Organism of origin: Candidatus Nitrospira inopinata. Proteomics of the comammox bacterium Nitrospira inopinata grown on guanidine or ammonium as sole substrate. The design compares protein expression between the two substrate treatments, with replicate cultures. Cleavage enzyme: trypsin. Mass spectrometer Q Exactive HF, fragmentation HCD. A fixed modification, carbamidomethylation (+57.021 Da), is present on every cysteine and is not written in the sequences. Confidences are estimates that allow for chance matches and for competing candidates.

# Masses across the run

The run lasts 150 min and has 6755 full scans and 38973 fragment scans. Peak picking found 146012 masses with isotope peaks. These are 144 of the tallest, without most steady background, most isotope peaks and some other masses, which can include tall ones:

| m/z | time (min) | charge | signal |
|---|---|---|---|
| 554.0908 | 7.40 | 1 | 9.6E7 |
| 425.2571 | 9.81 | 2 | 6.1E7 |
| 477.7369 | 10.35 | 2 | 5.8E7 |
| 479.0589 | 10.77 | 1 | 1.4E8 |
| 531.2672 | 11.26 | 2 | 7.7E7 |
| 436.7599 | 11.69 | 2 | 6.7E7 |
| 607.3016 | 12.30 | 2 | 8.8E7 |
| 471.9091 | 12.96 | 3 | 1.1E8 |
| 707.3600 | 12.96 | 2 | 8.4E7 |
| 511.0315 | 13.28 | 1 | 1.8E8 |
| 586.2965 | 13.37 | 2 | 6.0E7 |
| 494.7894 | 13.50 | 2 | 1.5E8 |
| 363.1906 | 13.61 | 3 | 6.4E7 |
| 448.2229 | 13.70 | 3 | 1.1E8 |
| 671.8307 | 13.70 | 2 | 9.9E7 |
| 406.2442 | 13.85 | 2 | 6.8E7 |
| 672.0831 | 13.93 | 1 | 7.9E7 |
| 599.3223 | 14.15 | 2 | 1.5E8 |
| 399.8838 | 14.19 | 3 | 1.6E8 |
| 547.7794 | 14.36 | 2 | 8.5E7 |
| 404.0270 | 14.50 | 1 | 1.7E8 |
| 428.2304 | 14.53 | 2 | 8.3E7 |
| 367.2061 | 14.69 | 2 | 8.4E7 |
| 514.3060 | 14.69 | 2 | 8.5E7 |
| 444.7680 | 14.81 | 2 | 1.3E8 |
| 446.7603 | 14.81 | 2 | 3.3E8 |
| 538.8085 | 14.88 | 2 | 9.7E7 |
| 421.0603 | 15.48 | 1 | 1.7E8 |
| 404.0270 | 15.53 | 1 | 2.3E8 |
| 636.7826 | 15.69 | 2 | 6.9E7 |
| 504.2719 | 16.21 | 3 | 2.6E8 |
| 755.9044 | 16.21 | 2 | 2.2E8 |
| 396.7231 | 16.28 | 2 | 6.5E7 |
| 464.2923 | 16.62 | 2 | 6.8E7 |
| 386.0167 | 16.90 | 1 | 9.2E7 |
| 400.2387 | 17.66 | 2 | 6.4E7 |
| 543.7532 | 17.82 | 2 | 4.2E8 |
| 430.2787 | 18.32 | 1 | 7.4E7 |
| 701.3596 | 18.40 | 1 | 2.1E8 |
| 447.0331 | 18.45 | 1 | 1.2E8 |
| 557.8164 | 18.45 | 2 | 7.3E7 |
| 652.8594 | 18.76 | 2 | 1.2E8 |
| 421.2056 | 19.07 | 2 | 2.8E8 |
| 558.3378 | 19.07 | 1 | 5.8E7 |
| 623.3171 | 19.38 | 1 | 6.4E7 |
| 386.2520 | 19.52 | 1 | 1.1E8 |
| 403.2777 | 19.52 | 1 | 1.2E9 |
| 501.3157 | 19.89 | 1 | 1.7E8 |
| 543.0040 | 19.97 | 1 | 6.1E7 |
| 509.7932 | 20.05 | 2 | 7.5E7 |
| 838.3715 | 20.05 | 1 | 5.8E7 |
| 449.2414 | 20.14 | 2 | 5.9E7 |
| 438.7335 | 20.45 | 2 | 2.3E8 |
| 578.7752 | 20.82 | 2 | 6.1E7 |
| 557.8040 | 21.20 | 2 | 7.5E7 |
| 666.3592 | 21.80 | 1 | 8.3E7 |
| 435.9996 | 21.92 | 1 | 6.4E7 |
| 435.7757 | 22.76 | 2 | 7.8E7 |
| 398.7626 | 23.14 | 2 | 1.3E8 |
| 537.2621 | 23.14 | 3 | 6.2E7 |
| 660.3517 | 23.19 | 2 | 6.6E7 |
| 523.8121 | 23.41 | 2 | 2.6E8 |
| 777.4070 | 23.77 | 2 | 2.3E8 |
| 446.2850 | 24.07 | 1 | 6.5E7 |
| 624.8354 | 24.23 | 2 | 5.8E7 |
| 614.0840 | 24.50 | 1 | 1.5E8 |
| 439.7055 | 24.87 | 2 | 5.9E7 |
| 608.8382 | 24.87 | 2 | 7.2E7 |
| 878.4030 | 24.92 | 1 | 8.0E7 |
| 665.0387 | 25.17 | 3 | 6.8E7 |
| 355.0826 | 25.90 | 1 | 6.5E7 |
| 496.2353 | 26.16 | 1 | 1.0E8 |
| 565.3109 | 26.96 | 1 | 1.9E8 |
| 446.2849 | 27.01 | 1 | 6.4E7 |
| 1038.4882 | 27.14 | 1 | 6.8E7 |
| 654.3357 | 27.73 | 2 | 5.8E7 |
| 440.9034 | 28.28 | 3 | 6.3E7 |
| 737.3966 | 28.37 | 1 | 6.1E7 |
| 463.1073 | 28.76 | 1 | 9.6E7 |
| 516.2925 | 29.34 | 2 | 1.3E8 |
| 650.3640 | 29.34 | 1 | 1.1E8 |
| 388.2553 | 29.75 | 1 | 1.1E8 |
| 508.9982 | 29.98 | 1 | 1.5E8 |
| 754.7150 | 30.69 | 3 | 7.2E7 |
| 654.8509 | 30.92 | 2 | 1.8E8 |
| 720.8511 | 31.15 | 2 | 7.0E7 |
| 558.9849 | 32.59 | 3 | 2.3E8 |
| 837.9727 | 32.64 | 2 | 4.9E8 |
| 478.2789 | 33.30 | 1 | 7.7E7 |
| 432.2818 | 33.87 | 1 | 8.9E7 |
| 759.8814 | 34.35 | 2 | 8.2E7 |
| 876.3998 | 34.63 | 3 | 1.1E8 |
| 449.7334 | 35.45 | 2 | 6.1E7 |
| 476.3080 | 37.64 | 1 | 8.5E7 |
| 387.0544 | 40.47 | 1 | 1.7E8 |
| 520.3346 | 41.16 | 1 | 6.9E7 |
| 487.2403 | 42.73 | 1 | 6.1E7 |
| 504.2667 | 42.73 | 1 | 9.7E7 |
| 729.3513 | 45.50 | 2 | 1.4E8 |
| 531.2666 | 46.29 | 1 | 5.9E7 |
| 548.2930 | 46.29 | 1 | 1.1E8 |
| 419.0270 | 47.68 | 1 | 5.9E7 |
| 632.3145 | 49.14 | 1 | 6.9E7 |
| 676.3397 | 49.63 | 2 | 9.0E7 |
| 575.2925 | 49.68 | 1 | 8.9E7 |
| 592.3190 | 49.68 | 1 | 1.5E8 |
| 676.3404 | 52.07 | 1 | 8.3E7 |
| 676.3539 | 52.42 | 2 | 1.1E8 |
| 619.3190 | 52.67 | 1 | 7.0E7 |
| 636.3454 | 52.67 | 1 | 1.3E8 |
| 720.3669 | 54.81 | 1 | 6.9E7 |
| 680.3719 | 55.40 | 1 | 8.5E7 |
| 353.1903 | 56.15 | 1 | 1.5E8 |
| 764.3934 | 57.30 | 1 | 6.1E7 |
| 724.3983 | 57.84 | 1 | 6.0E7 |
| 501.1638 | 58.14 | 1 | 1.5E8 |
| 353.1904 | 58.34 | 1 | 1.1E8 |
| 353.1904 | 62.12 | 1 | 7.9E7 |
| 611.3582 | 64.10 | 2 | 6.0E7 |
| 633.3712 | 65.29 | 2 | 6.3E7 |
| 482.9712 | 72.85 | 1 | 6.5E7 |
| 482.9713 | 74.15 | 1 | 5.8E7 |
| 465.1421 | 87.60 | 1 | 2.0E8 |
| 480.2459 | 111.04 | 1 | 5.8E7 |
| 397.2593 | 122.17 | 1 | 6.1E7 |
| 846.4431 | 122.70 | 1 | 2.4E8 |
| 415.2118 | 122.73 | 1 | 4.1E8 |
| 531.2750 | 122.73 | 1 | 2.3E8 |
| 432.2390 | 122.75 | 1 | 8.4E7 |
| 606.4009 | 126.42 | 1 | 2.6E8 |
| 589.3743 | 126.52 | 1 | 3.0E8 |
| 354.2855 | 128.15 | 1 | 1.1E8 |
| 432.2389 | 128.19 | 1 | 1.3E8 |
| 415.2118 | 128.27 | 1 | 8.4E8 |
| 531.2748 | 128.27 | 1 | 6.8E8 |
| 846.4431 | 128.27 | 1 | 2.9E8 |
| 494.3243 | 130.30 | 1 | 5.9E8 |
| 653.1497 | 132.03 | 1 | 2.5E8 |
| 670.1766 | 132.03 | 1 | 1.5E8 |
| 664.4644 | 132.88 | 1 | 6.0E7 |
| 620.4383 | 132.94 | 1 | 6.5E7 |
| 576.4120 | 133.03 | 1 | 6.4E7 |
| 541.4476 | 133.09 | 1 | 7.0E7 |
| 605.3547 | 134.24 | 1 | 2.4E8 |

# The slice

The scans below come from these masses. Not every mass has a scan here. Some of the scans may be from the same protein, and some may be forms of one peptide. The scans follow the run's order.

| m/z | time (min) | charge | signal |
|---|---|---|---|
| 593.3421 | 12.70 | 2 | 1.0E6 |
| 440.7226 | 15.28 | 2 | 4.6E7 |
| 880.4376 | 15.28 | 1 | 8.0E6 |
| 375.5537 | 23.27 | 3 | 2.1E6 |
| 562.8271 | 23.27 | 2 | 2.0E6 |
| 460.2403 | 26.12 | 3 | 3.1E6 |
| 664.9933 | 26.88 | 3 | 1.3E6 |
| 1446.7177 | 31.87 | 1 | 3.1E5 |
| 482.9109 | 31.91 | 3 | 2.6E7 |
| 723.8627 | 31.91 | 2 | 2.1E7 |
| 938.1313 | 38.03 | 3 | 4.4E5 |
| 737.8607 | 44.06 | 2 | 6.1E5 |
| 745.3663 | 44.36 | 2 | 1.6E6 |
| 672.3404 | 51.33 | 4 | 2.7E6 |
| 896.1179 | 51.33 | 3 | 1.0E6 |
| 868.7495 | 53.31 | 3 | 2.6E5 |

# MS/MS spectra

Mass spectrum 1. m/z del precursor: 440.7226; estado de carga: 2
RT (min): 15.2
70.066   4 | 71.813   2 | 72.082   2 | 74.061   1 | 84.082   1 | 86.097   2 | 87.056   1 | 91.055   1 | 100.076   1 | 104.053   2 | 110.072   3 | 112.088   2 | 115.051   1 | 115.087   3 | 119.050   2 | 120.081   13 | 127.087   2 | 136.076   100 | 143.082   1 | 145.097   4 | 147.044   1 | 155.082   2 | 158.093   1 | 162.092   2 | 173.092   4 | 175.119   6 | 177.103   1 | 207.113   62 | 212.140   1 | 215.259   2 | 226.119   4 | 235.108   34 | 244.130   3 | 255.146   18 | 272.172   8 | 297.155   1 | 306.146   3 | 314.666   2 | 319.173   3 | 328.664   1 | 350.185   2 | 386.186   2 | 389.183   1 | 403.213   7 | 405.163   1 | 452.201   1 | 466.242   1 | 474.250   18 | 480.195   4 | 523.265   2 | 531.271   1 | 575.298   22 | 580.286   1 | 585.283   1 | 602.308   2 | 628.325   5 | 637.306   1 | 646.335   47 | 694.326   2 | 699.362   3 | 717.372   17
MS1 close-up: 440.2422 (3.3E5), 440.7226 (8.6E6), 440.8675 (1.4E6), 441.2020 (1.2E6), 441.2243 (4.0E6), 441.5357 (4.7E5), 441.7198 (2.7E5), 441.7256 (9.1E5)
Proposed sequence: YAATAMPR, very high
Assigned peaks: imm. Y 136.076, a(2) 207.113, y(6) 646.335, b(2) 235.108, y(5) 575.298, y(2)-17 255.146, y(4) 474.250, y(7) 717.372, y(2) 272.172, y(3) 403.213, y(1) 175.119, y(6)-18 628.325, imm. P 70.066, AAT-18 internal 226.119, AT internal 173.092, AT-28 internal 145.097, AA-28 internal 115.087, b(3) 306.146, AAT internal 244.130, y(7)-18 699.362, y(6)-18^2 314.666, y(3)-17 386.186, y(7)-18^2 350.185, imm. R-17 112.088, AT-18 internal 155.082, imm. M 104.053, AA internal 143.082, b(4)-18 389.183, y(1)-17 158.093, imm. T 74.061

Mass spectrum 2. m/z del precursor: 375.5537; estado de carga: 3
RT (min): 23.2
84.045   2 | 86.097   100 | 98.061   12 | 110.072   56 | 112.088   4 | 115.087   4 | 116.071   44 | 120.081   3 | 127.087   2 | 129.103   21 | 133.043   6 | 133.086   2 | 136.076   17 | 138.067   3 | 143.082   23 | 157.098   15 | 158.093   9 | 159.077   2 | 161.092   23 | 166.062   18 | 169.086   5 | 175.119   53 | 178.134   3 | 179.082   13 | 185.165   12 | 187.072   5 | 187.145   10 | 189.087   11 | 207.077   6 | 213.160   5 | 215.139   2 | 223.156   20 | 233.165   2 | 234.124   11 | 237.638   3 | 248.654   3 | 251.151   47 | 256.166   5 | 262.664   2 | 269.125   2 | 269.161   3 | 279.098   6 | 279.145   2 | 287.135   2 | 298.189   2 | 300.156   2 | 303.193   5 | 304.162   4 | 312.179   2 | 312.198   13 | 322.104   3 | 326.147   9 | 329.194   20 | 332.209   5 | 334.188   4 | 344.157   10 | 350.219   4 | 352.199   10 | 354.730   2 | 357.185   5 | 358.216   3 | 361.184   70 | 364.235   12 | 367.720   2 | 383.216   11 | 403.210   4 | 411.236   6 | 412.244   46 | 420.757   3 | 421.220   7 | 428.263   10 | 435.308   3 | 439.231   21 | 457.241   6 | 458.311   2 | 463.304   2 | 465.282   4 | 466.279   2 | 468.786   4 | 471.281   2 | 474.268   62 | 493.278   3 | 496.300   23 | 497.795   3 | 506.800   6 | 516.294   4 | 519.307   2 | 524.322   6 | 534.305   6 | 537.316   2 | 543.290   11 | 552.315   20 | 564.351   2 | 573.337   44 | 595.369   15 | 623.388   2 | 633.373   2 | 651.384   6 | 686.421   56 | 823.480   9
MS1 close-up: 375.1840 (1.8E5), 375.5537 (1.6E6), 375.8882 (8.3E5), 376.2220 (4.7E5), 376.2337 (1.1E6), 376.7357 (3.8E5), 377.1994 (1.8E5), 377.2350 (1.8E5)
Proposed sequence: STIHLVIGER, very high
Assigned peaks: imm. L/I 86.097, y(3) 361.184, y(4) 474.268, y(6) 686.421, imm. H 110.072, y(1) 175.119, IH internal 251.151, y(7)^2 412.244, y(5) 573.337, a(2) 161.092, b(4) 439.231, b(5) 552.315, IH-28 internal 223.156, LV-28 internal 185.165, IHL internal 364.235, b(2) 189.087, y(3)-17 344.157, TI-28 internal 187.145, TIH internal 352.199, y(1)-17 158.093, y(7) 823.480, b(4)-18 421.220, a(4) 411.236, a(5) 524.322, b(6) 651.384, y(4)-17 457.241, b(5)-18 534.305, LV internal 213.160, GE internal 187.072, HLV internal 350.219, TIH-18 internal 334.188, y(2) 304.162, TIHL internal 465.282, imm. R-17 112.088, y(8)^2 468.786, y(4)^2 237.638, GE-28 internal 159.077, y(2)-17 287.135, IHLV internal 463.304, b(6)-18 633.373, IGE internal 300.156, imm. E-18 84.045, y(9)^2 519.307, TI internal 215.139, a(6) 623.388

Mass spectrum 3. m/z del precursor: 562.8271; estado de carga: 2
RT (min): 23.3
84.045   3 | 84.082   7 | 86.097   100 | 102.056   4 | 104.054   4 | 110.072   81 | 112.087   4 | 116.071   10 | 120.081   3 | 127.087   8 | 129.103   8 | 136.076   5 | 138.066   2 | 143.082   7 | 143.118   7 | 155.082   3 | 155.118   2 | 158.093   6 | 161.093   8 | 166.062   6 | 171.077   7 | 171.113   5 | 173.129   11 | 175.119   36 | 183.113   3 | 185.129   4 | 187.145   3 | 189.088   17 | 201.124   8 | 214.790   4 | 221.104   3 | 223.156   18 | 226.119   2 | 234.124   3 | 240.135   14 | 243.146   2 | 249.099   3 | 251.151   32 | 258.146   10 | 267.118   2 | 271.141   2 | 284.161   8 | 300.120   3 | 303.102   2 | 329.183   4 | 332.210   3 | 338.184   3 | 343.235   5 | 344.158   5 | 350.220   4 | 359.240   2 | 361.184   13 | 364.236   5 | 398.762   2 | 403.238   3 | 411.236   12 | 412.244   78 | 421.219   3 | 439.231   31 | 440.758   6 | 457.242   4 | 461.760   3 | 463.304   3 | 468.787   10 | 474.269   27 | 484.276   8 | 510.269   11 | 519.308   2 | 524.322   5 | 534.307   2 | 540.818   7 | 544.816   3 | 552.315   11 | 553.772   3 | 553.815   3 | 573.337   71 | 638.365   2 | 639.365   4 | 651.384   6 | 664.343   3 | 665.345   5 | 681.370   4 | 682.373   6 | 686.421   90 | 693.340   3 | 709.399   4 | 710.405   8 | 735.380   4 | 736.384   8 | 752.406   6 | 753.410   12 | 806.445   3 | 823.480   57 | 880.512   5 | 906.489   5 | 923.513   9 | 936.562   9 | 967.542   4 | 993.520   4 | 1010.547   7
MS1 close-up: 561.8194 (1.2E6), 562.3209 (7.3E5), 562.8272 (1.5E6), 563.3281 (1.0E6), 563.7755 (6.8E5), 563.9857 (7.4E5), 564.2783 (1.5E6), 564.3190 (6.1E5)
The same neutral mass as scan 2, at another charge and at about the same time. Shared peaks include that scan's y(3), y(4), y(5), y(6), y(7), y(7)^2, y(8)^2 and y(9)^2.
Proposed sequence: STIHLVIGER, very high
Assigned peaks: imm. L/I 86.097, y(6) 686.421, imm. H 110.072, y(7)^2 412.244, y(5) 573.337, y(7) 823.480, y(1) 175.119, IH internal 251.151, b(4) 439.231, y(4) 474.269, IH-28 internal 223.156, b(2) 189.088, y(3) 361.184, a(4) 411.236, b(5) 552.315, y(8)^2 468.787, y(8) 936.562, a(2) 161.093, b(3)-18 284.161, b(2)-18 171.077, IG-28 internal 143.118, b(6) 651.384, y(1)-17 158.093, IHL internal 364.236, a(5) 524.322, IG internal 171.113, y(3)-17 344.158, HLV internal 350.220, imm. R-17 112.087, imm. E 102.056, y(4)-17 457.242, IHLV internal 463.304, y(7)-18^2 403.238, b(4)-18 421.219, p-18^2 553.815, imm. E-18 84.045, y(9)^2 519.308, b(5)-18 534.307

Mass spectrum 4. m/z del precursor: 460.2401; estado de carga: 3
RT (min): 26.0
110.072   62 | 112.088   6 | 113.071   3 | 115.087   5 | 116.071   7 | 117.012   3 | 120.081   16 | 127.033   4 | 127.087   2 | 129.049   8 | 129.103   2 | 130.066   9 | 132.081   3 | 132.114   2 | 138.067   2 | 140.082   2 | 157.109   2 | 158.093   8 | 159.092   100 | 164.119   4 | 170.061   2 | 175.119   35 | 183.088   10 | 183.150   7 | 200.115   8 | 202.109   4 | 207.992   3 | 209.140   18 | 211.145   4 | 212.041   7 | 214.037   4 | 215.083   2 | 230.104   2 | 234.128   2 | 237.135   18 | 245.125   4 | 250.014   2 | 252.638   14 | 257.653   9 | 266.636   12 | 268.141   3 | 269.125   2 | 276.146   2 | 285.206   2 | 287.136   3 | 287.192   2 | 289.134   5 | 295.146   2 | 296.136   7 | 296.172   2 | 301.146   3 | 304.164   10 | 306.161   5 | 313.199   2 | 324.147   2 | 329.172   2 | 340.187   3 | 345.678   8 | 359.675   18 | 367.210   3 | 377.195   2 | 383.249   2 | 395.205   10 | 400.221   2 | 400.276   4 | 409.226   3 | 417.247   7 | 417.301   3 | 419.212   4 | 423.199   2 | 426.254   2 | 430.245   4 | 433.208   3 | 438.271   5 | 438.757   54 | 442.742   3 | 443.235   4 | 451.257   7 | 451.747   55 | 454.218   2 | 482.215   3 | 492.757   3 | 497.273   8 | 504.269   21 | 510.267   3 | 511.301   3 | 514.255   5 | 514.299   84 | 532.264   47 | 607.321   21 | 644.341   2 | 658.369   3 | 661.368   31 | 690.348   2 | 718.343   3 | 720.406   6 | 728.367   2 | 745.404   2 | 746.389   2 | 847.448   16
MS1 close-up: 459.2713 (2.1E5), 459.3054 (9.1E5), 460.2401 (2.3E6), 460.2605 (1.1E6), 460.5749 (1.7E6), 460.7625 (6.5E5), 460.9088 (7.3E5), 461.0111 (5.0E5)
Proposed sequence: HVTGHWFPLER, very high
Assigned peaks: imm. W 159.092, y(4) 514.299, imm. H 110.072, b(5) 532.264, y(1) 175.119, y(5) 661.368, a(5) 504.269, b(6)^2 359.675, b(2) 237.135, a(2) 209.140, y(6) 847.448, imm. F 120.081, b(5)^2 266.636, b(4) 395.205, y(2) 304.164, y(4)^2 257.653, y(4)-17 497.273, y(1)-17 158.093, TGH internal 296.136, y(3) 417.247, PL-28 internal 183.150, imm. R-17 112.088, b(5)-18 514.255, PL internal 211.145, PLE internal 340.187, TGHW internal 482.215, y(2)-17 287.136, b(7)^2 433.208, a(4) 367.210, y(7)^2 492.757, b(6) 718.343, y(5)-17 644.341, HW internal 324.147, b(4)-18 377.195, a(6) 690.348, y(1)-18 157.109, y(3)-17 400.221

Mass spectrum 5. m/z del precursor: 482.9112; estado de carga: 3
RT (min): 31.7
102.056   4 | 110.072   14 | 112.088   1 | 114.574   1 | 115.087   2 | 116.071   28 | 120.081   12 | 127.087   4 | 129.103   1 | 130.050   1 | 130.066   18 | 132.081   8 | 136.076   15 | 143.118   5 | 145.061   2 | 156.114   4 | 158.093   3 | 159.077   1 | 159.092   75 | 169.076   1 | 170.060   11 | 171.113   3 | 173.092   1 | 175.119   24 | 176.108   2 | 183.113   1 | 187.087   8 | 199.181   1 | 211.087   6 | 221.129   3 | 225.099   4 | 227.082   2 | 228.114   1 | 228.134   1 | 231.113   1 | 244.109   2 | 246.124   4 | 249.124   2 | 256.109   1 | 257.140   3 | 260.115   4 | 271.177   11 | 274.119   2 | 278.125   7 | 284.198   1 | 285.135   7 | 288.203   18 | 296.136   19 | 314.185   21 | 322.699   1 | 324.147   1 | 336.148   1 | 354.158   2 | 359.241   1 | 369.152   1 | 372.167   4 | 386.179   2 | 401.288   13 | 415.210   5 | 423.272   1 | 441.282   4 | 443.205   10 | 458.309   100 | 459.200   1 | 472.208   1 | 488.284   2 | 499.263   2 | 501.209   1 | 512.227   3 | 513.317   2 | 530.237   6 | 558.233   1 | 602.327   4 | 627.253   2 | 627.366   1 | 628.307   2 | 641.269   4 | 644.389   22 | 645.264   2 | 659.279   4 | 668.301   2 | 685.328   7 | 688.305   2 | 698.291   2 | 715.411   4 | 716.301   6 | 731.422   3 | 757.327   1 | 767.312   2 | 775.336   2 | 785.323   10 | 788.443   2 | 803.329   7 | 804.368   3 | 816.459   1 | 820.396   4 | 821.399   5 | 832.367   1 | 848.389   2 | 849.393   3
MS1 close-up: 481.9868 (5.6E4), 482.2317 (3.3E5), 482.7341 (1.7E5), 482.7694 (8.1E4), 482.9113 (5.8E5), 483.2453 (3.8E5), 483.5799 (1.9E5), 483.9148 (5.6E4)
Proposed sequence: ASHFSEGSWGIIR, very high
Assigned peaks: y(4) 458.309, imm. W 159.092, y(1) 175.119, y(5) 644.389, y(5)-17^2 314.185, b(3) 296.136, y(2) 288.203, imm. H 110.072, y(3) 401.288, imm. F 120.081, y(2)-17 271.177, b(4) 443.205, b(8)-18 785.323, b(8) 803.329, HF internal 285.135, b(3)-18 278.125, b(7) 716.301, b(5) 530.237, a(4) 415.210, GI-28 internal 143.118, SW-28 internal 246.124, b(6) 659.279, b(6)-18 641.269, SH internal 225.099, imm. E 102.056, y(4)-17 441.282, SHF internal 372.167, b(5)-18 512.227, y(1)-17 158.093, y(6) 731.422, GI internal 171.113, HF-28 internal 257.140, y(7) 788.443, WG internal 244.109, b(7)-18 698.291, a(8) 775.336, SW internal 274.119, GS internal 145.061, SHF-18 internal 354.158, a(7) 688.305, y(5)^2 322.699, imm. R-17 112.088, SW-18 internal 256.109, y(5)-17 627.366, b(2) 159.077, SHFS internal 459.200, HFSE internal 501.209, GII internal 284.198

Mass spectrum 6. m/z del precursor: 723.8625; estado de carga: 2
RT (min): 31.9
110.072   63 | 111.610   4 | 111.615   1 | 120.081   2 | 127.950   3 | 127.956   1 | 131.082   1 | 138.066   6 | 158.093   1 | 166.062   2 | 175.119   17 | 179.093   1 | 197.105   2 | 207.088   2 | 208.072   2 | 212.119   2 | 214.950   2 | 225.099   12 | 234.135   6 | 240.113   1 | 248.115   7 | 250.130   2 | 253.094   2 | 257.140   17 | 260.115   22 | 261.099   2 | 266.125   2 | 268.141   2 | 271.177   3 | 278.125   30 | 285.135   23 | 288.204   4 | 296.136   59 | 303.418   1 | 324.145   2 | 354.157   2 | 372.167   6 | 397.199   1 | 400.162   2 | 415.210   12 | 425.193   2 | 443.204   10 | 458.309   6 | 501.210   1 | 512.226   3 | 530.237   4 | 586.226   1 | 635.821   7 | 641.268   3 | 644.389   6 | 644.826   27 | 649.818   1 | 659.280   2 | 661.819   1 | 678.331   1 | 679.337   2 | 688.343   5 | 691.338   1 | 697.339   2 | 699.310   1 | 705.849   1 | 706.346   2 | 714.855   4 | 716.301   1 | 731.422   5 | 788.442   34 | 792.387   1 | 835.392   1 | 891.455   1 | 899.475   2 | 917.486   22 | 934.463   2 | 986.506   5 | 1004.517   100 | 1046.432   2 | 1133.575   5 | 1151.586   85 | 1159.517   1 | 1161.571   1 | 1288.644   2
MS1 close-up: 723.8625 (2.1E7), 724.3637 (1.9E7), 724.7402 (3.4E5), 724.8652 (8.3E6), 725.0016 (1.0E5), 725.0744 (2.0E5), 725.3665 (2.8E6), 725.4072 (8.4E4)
Same neutral mass as scan 5, in a different charge state and at about the same time. The peaks in common include scan 5's b(6), b(7), y(1), y(2), y(4), y(5), y(6) and y(7).
Proposed sequence: ASHFSEGSWGIIR, very high
Assigned peaks: y(9) 1004.517, y(10) 1151.586, imm. H 110.072, b(3) 296.136, y(7) 788.442, b(3)-18 278.125, y(11)^2 644.826, HF internal 285.135, y(8) 917.486, y(1) 175.119, HF-28 internal 257.140, a(4) 415.210, SH internal 225.099, b(4) 443.204, y(11)-18^2 635.821, SHF internal 372.167, y(4) 458.309, y(5) 644.389, y(9)-18 986.506, y(12)^2 688.343, y(10)-18 1133.575, y(6) 731.422, b(5) 530.237, p-18^2 714.855, y(2) 288.204, b(5)-18 512.226, y(2)-17 271.177, b(6)-18 641.268, y(8)-18 899.475, imm. F 120.081, SH-28 internal 197.105, b(6) 659.280, y(11) 1288.644, SHF-18 internal 354.157, a(3) 268.141, SH-18 internal 207.088, y(12)-18^2 679.337, b(10) 1046.432, b(4)-18 425.193, y(1)-17 158.093, a(2) 131.082, HFSE internal 501.210, b(11) 1159.517, b(7) 716.301

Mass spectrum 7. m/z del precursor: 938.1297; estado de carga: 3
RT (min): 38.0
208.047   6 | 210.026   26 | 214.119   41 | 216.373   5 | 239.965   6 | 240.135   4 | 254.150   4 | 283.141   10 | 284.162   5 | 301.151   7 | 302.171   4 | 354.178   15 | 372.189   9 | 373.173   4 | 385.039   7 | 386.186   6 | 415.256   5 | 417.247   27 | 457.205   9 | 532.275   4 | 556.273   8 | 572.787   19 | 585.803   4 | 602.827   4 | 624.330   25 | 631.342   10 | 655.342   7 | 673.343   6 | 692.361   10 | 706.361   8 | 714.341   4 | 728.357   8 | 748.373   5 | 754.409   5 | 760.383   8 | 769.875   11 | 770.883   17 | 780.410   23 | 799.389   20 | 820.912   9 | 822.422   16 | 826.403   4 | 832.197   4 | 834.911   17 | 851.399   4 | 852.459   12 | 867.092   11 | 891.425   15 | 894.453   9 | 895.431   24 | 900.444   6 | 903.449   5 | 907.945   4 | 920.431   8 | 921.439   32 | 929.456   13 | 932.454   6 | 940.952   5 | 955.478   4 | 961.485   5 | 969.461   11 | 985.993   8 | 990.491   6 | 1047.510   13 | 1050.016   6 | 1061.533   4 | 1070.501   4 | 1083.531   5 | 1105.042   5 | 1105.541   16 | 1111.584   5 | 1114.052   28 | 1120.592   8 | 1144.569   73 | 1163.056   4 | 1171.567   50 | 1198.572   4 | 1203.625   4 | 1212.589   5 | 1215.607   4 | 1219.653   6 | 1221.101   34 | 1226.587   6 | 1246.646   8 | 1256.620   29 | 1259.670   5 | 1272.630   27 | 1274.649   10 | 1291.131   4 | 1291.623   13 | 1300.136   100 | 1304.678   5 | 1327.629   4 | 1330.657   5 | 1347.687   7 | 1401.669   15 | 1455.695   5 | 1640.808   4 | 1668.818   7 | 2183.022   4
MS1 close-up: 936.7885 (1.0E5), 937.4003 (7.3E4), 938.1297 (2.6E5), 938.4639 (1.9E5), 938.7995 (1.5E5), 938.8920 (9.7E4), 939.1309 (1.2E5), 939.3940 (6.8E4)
Proposed sequence: NVSAVDQQIRYHEGAPGVMEVDLER, very high
Assigned peaks: y(23)^2 1300.136, y(10) 1144.569, y(20)^2 1171.567, b(2) 214.119, y(21)^2 1221.101, y(22)^2 1256.620, y(19)^2 1114.052, y(12) 1272.630, y(3) 417.247, b(14)^2 799.389, y(10)^2 572.787, b(15)^2 834.911, b(13)^2 770.883, y(19)-17^2 1105.541, b(4)-18 354.178, y(13) 1401.669, y(7) 891.425, y(9) 1047.510, y(23)-17^2 1291.623, y(16)^2 929.456, y(14)^2 769.875, y(23)^3 867.092, b(3)-18 283.141, y(5) 631.342, b(11) 1274.649, b(4) 372.189, y(17)^2 985.993, b(12)^2 706.361, y(6) 760.383, b(15) 1668.818, b(3) 301.151, y(18)^2 1050.016, y(8) 990.491, p-17^3 932.454, y(19)-18^2 1105.042, b(10) 1111.584, b(18)^2 961.485, y(21)-17^2 1212.589, y(23)-18^2 1291.131, y(4) 532.275, a(15) 1640.808, y(11) 1215.607, b(22)^2 1198.572, PGV internal 254.150, y(20)-17^2 1163.056, b(9) 955.478, b(15)-17^2 826.403, SAVD internal 373.173, b(7) 714.341, y(15)^2 851.399

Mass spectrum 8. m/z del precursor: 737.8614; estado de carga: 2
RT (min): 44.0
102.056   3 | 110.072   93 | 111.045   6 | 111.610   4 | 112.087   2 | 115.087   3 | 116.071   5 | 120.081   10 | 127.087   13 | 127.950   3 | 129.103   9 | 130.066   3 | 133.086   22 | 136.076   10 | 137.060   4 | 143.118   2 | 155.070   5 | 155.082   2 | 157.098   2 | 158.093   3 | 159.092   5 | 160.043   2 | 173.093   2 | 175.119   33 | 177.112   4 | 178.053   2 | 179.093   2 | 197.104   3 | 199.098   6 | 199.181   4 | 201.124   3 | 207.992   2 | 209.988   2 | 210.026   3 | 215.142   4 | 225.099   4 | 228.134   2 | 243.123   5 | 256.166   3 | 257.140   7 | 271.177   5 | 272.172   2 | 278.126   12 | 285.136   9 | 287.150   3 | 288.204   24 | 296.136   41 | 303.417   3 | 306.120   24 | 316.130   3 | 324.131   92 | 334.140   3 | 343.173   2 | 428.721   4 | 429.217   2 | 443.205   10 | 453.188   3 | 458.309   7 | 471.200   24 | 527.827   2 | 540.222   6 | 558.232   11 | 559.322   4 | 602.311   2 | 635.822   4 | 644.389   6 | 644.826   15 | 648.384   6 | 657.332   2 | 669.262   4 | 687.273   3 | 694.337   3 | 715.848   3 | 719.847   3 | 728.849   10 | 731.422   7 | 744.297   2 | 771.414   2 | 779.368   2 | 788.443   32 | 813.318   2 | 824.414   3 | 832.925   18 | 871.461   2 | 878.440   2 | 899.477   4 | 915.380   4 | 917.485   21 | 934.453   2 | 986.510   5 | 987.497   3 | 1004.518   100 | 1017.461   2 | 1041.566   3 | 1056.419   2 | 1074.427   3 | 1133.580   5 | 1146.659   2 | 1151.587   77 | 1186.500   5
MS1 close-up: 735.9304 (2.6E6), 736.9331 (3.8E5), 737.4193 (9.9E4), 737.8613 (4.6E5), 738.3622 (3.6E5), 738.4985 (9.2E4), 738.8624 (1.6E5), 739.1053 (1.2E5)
Compared with scan 5, the neutral mass is about 28.00 Da heavier. Shared peaks include that scan's y(1), y(2), y(4), y(5), y(6) and y(7). Shifted by that mass: that scan's b(3) to 324.131, b(4) to 471.200, b(5) to 558.232, b(6) to 687.273, b(7) to 744.297.
Proposed sequence: [Formyl]-ASHFSEGSWGIIR, moderate; AS[Formyl]HFSEGSWGIIR, very low
The peaks do not settle the modification site.
Assigned peaks (best match): y(9) 1004.518, imm. H 110.072, b(3) 324.131, y(10) 1151.587, a(3) 296.136, y(1) 175.119, y(7) 788.443, b(3)-18 306.120, y(2) 288.204, b(4) 471.200, y(8) 917.485, y(11)^2 644.826, b(5) 558.232, a(4) 443.205, p-18^2 728.849, imm. F 120.081, HF internal 285.136, HF-28 internal 257.140, y(4) 458.309, y(6) 731.422, b(5)-18 540.222, y(5) 644.389, imm. W 159.092, y(2)-17 271.177, y(10)-18 1133.580, y(9)-18 986.510, y(11)-18^2 635.822, b(6)-18 669.262, SH internal 225.099, y(8)-18 899.477, y(1)-17 158.093, SH-28 internal 197.104, b(6) 687.273, b(4)-18 453.188, b(10) 1074.427, y(9)-17 987.497, imm. E 102.056, b(7) 744.297, imm. R-17 112.087, b(8)-18 813.318, b(10)-18 1056.419, y(7)-17 771.414

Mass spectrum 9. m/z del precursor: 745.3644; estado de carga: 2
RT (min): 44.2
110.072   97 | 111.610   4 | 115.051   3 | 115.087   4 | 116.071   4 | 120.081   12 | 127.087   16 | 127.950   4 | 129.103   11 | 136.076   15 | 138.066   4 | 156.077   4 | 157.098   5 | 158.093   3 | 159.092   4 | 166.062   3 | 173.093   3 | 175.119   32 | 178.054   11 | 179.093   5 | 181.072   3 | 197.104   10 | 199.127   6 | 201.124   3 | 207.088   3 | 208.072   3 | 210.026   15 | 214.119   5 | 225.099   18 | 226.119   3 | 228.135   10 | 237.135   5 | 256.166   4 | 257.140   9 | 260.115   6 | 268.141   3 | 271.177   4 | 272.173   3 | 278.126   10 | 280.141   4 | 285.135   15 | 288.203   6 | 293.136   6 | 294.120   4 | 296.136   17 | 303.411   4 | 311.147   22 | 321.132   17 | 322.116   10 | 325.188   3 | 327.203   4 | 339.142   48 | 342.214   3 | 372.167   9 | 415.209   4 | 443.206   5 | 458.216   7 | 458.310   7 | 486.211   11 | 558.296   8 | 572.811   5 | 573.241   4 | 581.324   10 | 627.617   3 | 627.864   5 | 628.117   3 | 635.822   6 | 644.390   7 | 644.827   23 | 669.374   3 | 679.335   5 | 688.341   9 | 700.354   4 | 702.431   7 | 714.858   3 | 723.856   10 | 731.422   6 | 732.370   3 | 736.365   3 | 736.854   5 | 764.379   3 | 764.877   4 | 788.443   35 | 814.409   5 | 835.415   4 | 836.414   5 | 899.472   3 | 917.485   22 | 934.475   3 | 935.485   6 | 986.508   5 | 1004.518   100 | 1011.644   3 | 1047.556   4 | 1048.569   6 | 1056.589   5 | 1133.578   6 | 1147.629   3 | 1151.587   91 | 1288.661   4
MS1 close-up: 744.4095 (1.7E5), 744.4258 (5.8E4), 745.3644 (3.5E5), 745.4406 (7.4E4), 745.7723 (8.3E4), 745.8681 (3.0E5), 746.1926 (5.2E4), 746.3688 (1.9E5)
Relative to scan 5, this peptide measures about 43.00 Da heavier. The peaks in common include scan 5's y(1), y(2), y(4), y(5), y(6) and y(7). Shifted by that mass: that scan's b(3) to 339.142, b(4) to 486.211, b(5) to 573.241.
Proposed sequence: [Carbamyl]-ASHFSEGSWGIIR, high
Assigned peaks: y(9) 1004.518, imm. H 110.072, y(10) 1151.587, b(3) 339.142, y(7) 788.443, y(1) 175.119, y(11)^2 644.827, a(3) 311.147, y(8) 917.485, SH internal 225.099, b(3)-18 321.132, HF internal 285.135, imm. F 120.081, b(4) 486.211, SH-28 internal 197.104, y(12)^2 688.341, HF-28 internal 257.140, SHF internal 372.167, y(5) 644.390, y(4) 458.310, a(4) 458.216, y(2) 288.203, y(10)-18 1133.578, y(11)-18^2 635.822, y(6) 731.422, p-17^2 736.854, y(9)-18 986.508, y(12)-18^2 679.335, imm. W 159.092, y(2)-17 271.177, b(5) 573.241, p-18^2 736.365, y(1)-17 158.093, y(8)-18 899.472, b(1) 115.051, SH-18 internal 207.088

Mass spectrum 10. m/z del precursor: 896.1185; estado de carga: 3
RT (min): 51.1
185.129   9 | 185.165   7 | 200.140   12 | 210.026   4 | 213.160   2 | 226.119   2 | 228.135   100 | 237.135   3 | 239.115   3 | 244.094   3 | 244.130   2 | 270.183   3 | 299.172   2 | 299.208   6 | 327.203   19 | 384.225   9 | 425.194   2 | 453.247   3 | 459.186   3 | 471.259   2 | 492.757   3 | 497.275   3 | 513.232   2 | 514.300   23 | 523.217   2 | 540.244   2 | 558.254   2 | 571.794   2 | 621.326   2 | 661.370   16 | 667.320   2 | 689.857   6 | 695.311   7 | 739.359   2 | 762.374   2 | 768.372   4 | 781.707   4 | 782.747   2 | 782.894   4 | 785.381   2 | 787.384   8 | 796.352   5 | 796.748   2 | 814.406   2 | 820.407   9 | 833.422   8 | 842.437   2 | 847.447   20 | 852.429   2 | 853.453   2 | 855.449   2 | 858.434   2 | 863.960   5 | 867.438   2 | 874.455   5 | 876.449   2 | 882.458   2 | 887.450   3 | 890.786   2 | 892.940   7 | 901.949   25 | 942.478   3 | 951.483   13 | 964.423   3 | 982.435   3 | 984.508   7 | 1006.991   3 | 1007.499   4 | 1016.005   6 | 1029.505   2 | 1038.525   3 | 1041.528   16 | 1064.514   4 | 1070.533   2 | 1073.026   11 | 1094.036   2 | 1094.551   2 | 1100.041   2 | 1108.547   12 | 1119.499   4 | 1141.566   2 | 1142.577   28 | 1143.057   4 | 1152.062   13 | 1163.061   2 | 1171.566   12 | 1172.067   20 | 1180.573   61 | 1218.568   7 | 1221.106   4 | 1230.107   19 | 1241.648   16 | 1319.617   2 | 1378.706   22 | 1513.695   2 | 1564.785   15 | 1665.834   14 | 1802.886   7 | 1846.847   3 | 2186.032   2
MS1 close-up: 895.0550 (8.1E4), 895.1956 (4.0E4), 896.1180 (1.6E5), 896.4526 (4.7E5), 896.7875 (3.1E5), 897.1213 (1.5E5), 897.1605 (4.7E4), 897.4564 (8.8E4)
Relative to scan 4, the neutral mass is about 1307.64 Da heavier. The peaks in common include that scan's y(4), y(5), y(6) and y(7)^2.
Proposed sequence: [Carbamyl]-ALVGSANEVHTWHVTGHWFPLER, high
Assigned peaks: b(2) 228.135, y(20)^2 1180.573, y(9) 1142.577, y(14)^2 901.949, y(4) 514.300, y(11) 1378.706, y(6) 847.447, y(20)-17^2 1172.067, b(3) 327.203, y(21)^2 1230.107, y(10) 1241.648, y(5) 661.370, y(8) 1041.528, y(12) 1564.785, y(13) 1665.834, y(15)^2 951.483, y(19)^2 1152.062, y(18)^2 1108.547, a(2) 200.140, y(20)-18^2 1171.566, y(17)^2 1073.026, b(4) 384.225, y(21)^3 820.407, y(13)^2 833.422, y(20)^3 787.384, y(7) 984.508, y(14) 1802.886, LV-28 internal 185.165, y(14)-18^2 892.940, y(16)^2 1016.005, a(3) 299.208, y(11)^2 689.857, y(12)^2 782.894, y(16)-17^2 1007.499, y(17)-17^2 1064.514, y(19)-18^2 1143.057, y(21)-18^2 1221.106, y(15)-18^2 942.478, b(5)-18 453.247, VH internal 237.135, y(4)-17 497.275, HT internal 239.115, LVG internal 270.183, y(16)-18^2 1006.991, y(7)^2 492.757, NE internal 244.094, y(10)^2 621.326, VGS-18 internal 226.119, b(8) 785.381, HTW internal 425.194, b(15)-18^2 814.406, y(9)^2 571.794, LV internal 213.160, VGS internal 244.130, y(18)-17^2 1100.041, b(5) 471.259

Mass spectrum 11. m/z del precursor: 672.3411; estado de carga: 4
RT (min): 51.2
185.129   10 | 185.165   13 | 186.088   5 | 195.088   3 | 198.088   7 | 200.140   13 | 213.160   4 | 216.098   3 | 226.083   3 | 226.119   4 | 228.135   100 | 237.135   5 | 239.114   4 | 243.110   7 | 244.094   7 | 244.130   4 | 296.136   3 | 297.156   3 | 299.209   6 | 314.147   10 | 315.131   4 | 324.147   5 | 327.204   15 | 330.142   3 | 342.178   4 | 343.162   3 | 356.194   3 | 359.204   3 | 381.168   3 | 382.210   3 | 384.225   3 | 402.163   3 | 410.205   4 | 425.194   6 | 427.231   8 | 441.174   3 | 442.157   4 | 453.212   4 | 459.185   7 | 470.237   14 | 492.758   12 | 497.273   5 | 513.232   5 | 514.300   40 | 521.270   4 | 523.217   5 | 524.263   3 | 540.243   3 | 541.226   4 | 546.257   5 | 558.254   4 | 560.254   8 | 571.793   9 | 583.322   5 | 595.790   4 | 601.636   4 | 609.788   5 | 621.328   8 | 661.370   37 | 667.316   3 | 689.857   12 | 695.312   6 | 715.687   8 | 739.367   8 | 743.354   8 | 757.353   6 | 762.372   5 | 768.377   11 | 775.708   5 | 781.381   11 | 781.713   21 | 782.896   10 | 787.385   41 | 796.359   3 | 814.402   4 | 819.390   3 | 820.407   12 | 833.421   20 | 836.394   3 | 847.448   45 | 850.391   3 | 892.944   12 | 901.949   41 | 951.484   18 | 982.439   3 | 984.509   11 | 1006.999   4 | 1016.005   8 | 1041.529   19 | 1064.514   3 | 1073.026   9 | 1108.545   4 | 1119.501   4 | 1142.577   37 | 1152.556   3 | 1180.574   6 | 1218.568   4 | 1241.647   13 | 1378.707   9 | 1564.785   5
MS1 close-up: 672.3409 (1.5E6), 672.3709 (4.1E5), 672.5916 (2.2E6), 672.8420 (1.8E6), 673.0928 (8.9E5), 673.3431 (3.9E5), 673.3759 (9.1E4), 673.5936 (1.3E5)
The same neutral mass as scan 10, in a different charge state and at about the same time. Recurring here: scan 10's y(14)^2, y(15)^2, y(16)^2, y(17)^2, y(18)^2, y(20)^2, y(20)^3 and y(21)^3.
Proposed sequence: [Carbamyl]-ALVGSANEVHTWHVTGHWFPLER, moderate
Assigned peaks: b(2) 228.135, y(6) 847.448, y(14)^2 901.949, y(20)^3 787.385, y(4) 514.300, y(9) 1142.577, y(5) 661.370, y(13)^2 833.421, y(8) 1041.529, y(15)^2 951.484, b(3) 327.204, LV-28 internal 185.165, y(10) 1241.647, a(2) 200.140, y(11)^2 689.857, y(21)^3 820.407, y(14)-18^2 892.944, y(7)^2 492.758, y(7) 984.509, y(19)^3 768.377, y(12)^2 782.896, y(11) 1378.707, y(9)^2 571.793, y(17)^2 1073.026, y(17)^3 715.687, y(10)^2 621.328, y(18)^3 739.367, y(16)^2 1016.005, GSA-18 internal 198.088, NE internal 244.094, y(20)^2 1180.574, a(3) 299.209, HTW internal 425.194, VH internal 237.135, WH internal 324.147, y(4)-17 497.273, y(12) 1564.785, AN internal 186.088, y(8)^2 521.270, b(15)-18^2 814.402, HT internal 239.114, ANE internal 315.131, y(18)^2 1108.545, y(14)^3 601.636, VGS internal 244.130, y(16)-18^2 1006.999, LV internal 213.160, VGS-18 internal 226.119, b(4) 384.225, GH internal 195.088, GSAN internal 330.142, SANE internal 402.163, TGH internal 296.136, NE-18 internal 226.083, y(17)-17^2 1064.514, NEV internal 343.162, VHTW internal 524.263, GHW internal 381.168, GSA internal 216.098

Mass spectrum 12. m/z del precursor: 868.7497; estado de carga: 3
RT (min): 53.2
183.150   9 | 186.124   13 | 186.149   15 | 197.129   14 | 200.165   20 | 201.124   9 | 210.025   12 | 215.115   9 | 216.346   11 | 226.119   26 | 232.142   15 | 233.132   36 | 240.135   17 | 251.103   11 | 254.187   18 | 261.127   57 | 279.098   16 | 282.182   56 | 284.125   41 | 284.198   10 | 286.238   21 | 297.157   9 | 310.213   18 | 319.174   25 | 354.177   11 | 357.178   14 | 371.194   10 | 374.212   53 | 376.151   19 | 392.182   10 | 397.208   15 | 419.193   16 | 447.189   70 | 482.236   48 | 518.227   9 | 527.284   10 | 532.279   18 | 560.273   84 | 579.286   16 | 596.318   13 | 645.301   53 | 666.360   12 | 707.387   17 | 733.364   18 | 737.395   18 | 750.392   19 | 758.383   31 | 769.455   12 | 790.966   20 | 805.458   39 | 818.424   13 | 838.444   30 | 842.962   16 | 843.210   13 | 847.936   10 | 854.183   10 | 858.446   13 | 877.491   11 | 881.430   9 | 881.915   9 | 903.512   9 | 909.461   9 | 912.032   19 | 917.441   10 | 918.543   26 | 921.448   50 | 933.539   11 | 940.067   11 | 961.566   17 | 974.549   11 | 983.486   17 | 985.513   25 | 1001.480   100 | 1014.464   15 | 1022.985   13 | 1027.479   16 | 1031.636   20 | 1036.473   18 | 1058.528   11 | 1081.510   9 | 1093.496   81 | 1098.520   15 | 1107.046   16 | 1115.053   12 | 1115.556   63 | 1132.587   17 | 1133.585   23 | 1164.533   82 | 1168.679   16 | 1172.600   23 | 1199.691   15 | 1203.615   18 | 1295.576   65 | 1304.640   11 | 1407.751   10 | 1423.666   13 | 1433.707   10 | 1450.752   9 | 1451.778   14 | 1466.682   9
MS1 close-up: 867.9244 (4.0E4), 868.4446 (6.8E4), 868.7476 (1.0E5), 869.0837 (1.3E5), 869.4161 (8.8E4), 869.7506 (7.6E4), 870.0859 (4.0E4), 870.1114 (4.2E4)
Proposed sequence: YDPAIPAAGGPQK[Carbamyl]MAGDYLYYSGR, low
Assigned peaks: b(5) 560.273, y(10) 1164.533, y(9) 1093.496, b(4) 447.189, y(11) 1295.576, PAI internal 282.182, y(5) 645.301, y(7) 921.448, y(4) 482.236, DPA internal 284.125, y(6) 758.383, y(3) 319.174, b(3) 376.151, y(8) 1036.473, a(5) 532.279, PAA internal 240.135, b(2) 279.098, a(4) 419.193, y(2) 232.142, DPAI internal 397.208, y(19)-17^2 1014.464, y(19)^2 1022.985, b(14)-17 1423.666, y(21)^2 1115.053, PAAGG internal 354.177, a(2) 251.103, DYL internal 392.182, y(2)-17 215.115, PAAG internal 297.157, y(12) 1466.682

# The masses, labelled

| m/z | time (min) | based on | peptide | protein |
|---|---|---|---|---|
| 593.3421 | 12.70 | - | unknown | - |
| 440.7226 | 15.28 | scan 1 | YAATAMPR | Plastocyanin-like domain-containing protein (A0A0S4KVS0) |
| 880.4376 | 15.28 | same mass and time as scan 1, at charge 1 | YAATAMPR | Plastocyanin-like domain-containing protein (A0A0S4KVS0) |
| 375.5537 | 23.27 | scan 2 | STIHLVIGER | Plastocyanin-like domain-containing protein (A0A0S4KVS0) |
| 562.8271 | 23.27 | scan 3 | STIHLVIGER | Plastocyanin-like domain-containing protein (A0A0S4KVS0) |
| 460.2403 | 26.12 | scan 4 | HVTGHWFPLER | Plastocyanin-like domain-containing protein (A0A0S4KVS0) |
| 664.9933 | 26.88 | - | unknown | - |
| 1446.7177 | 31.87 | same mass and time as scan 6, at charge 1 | ASHFSEGSWGIIR | Plastocyanin-like domain-containing protein (A0A0S4KVS0) |
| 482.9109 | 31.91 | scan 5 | ASHFSEGSWGIIR | Plastocyanin-like domain-containing protein (A0A0S4KVS0) |
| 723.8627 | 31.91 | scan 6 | ASHFSEGSWGIIR | Plastocyanin-like domain-containing protein (A0A0S4KVS0) |
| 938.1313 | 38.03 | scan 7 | NVSAVDQQIRYHEGAPGVMEVDLER | Plastocyanin-like domain-containing protein (A0A0S4KVS0) |
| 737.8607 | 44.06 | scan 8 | [Formyl]-ASHFSEGSWGIIR (site uncertain) | Plastocyanin-like domain-containing protein (A0A0S4KVS0) |
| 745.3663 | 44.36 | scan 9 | [Carbamyl]-ASHFSEGSWGIIR | Plastocyanin-like domain-containing protein (A0A0S4KVS0) |
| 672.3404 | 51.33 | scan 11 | [Carbamyl]-ALVGSANEVHTWHVTGHWFPLER (uncertain) | Plastocyanin-like domain-containing protein (A0A0S4KVS0), if the peptide is right |
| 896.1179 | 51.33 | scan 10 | [Carbamyl]-ALVGSANEVHTWHVTGHWFPLER | Plastocyanin-like domain-containing protein (A0A0S4KVS0) |
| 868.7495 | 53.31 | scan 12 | YDPAIPAAGGPQK[Carbamyl]MAGDYLYYSGR (only a guess) | Plastocyanin-like domain-containing protein (A0A0S4KVS0), if the peptide is right |

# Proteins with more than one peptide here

- Scans 1, 2, 3, 4, 5, 6, 7, 8, 9 and 10: 6 peptides of Plastocyanin-like domain-containing protein (NITINOP_0723, A0A0S4KVS0, Candidatus Nitrospira). These scans cover residues 1079-1119, 1144-1156 and 1192-1216 of its 1577 residues. Scans 11 and 12 may belong here too.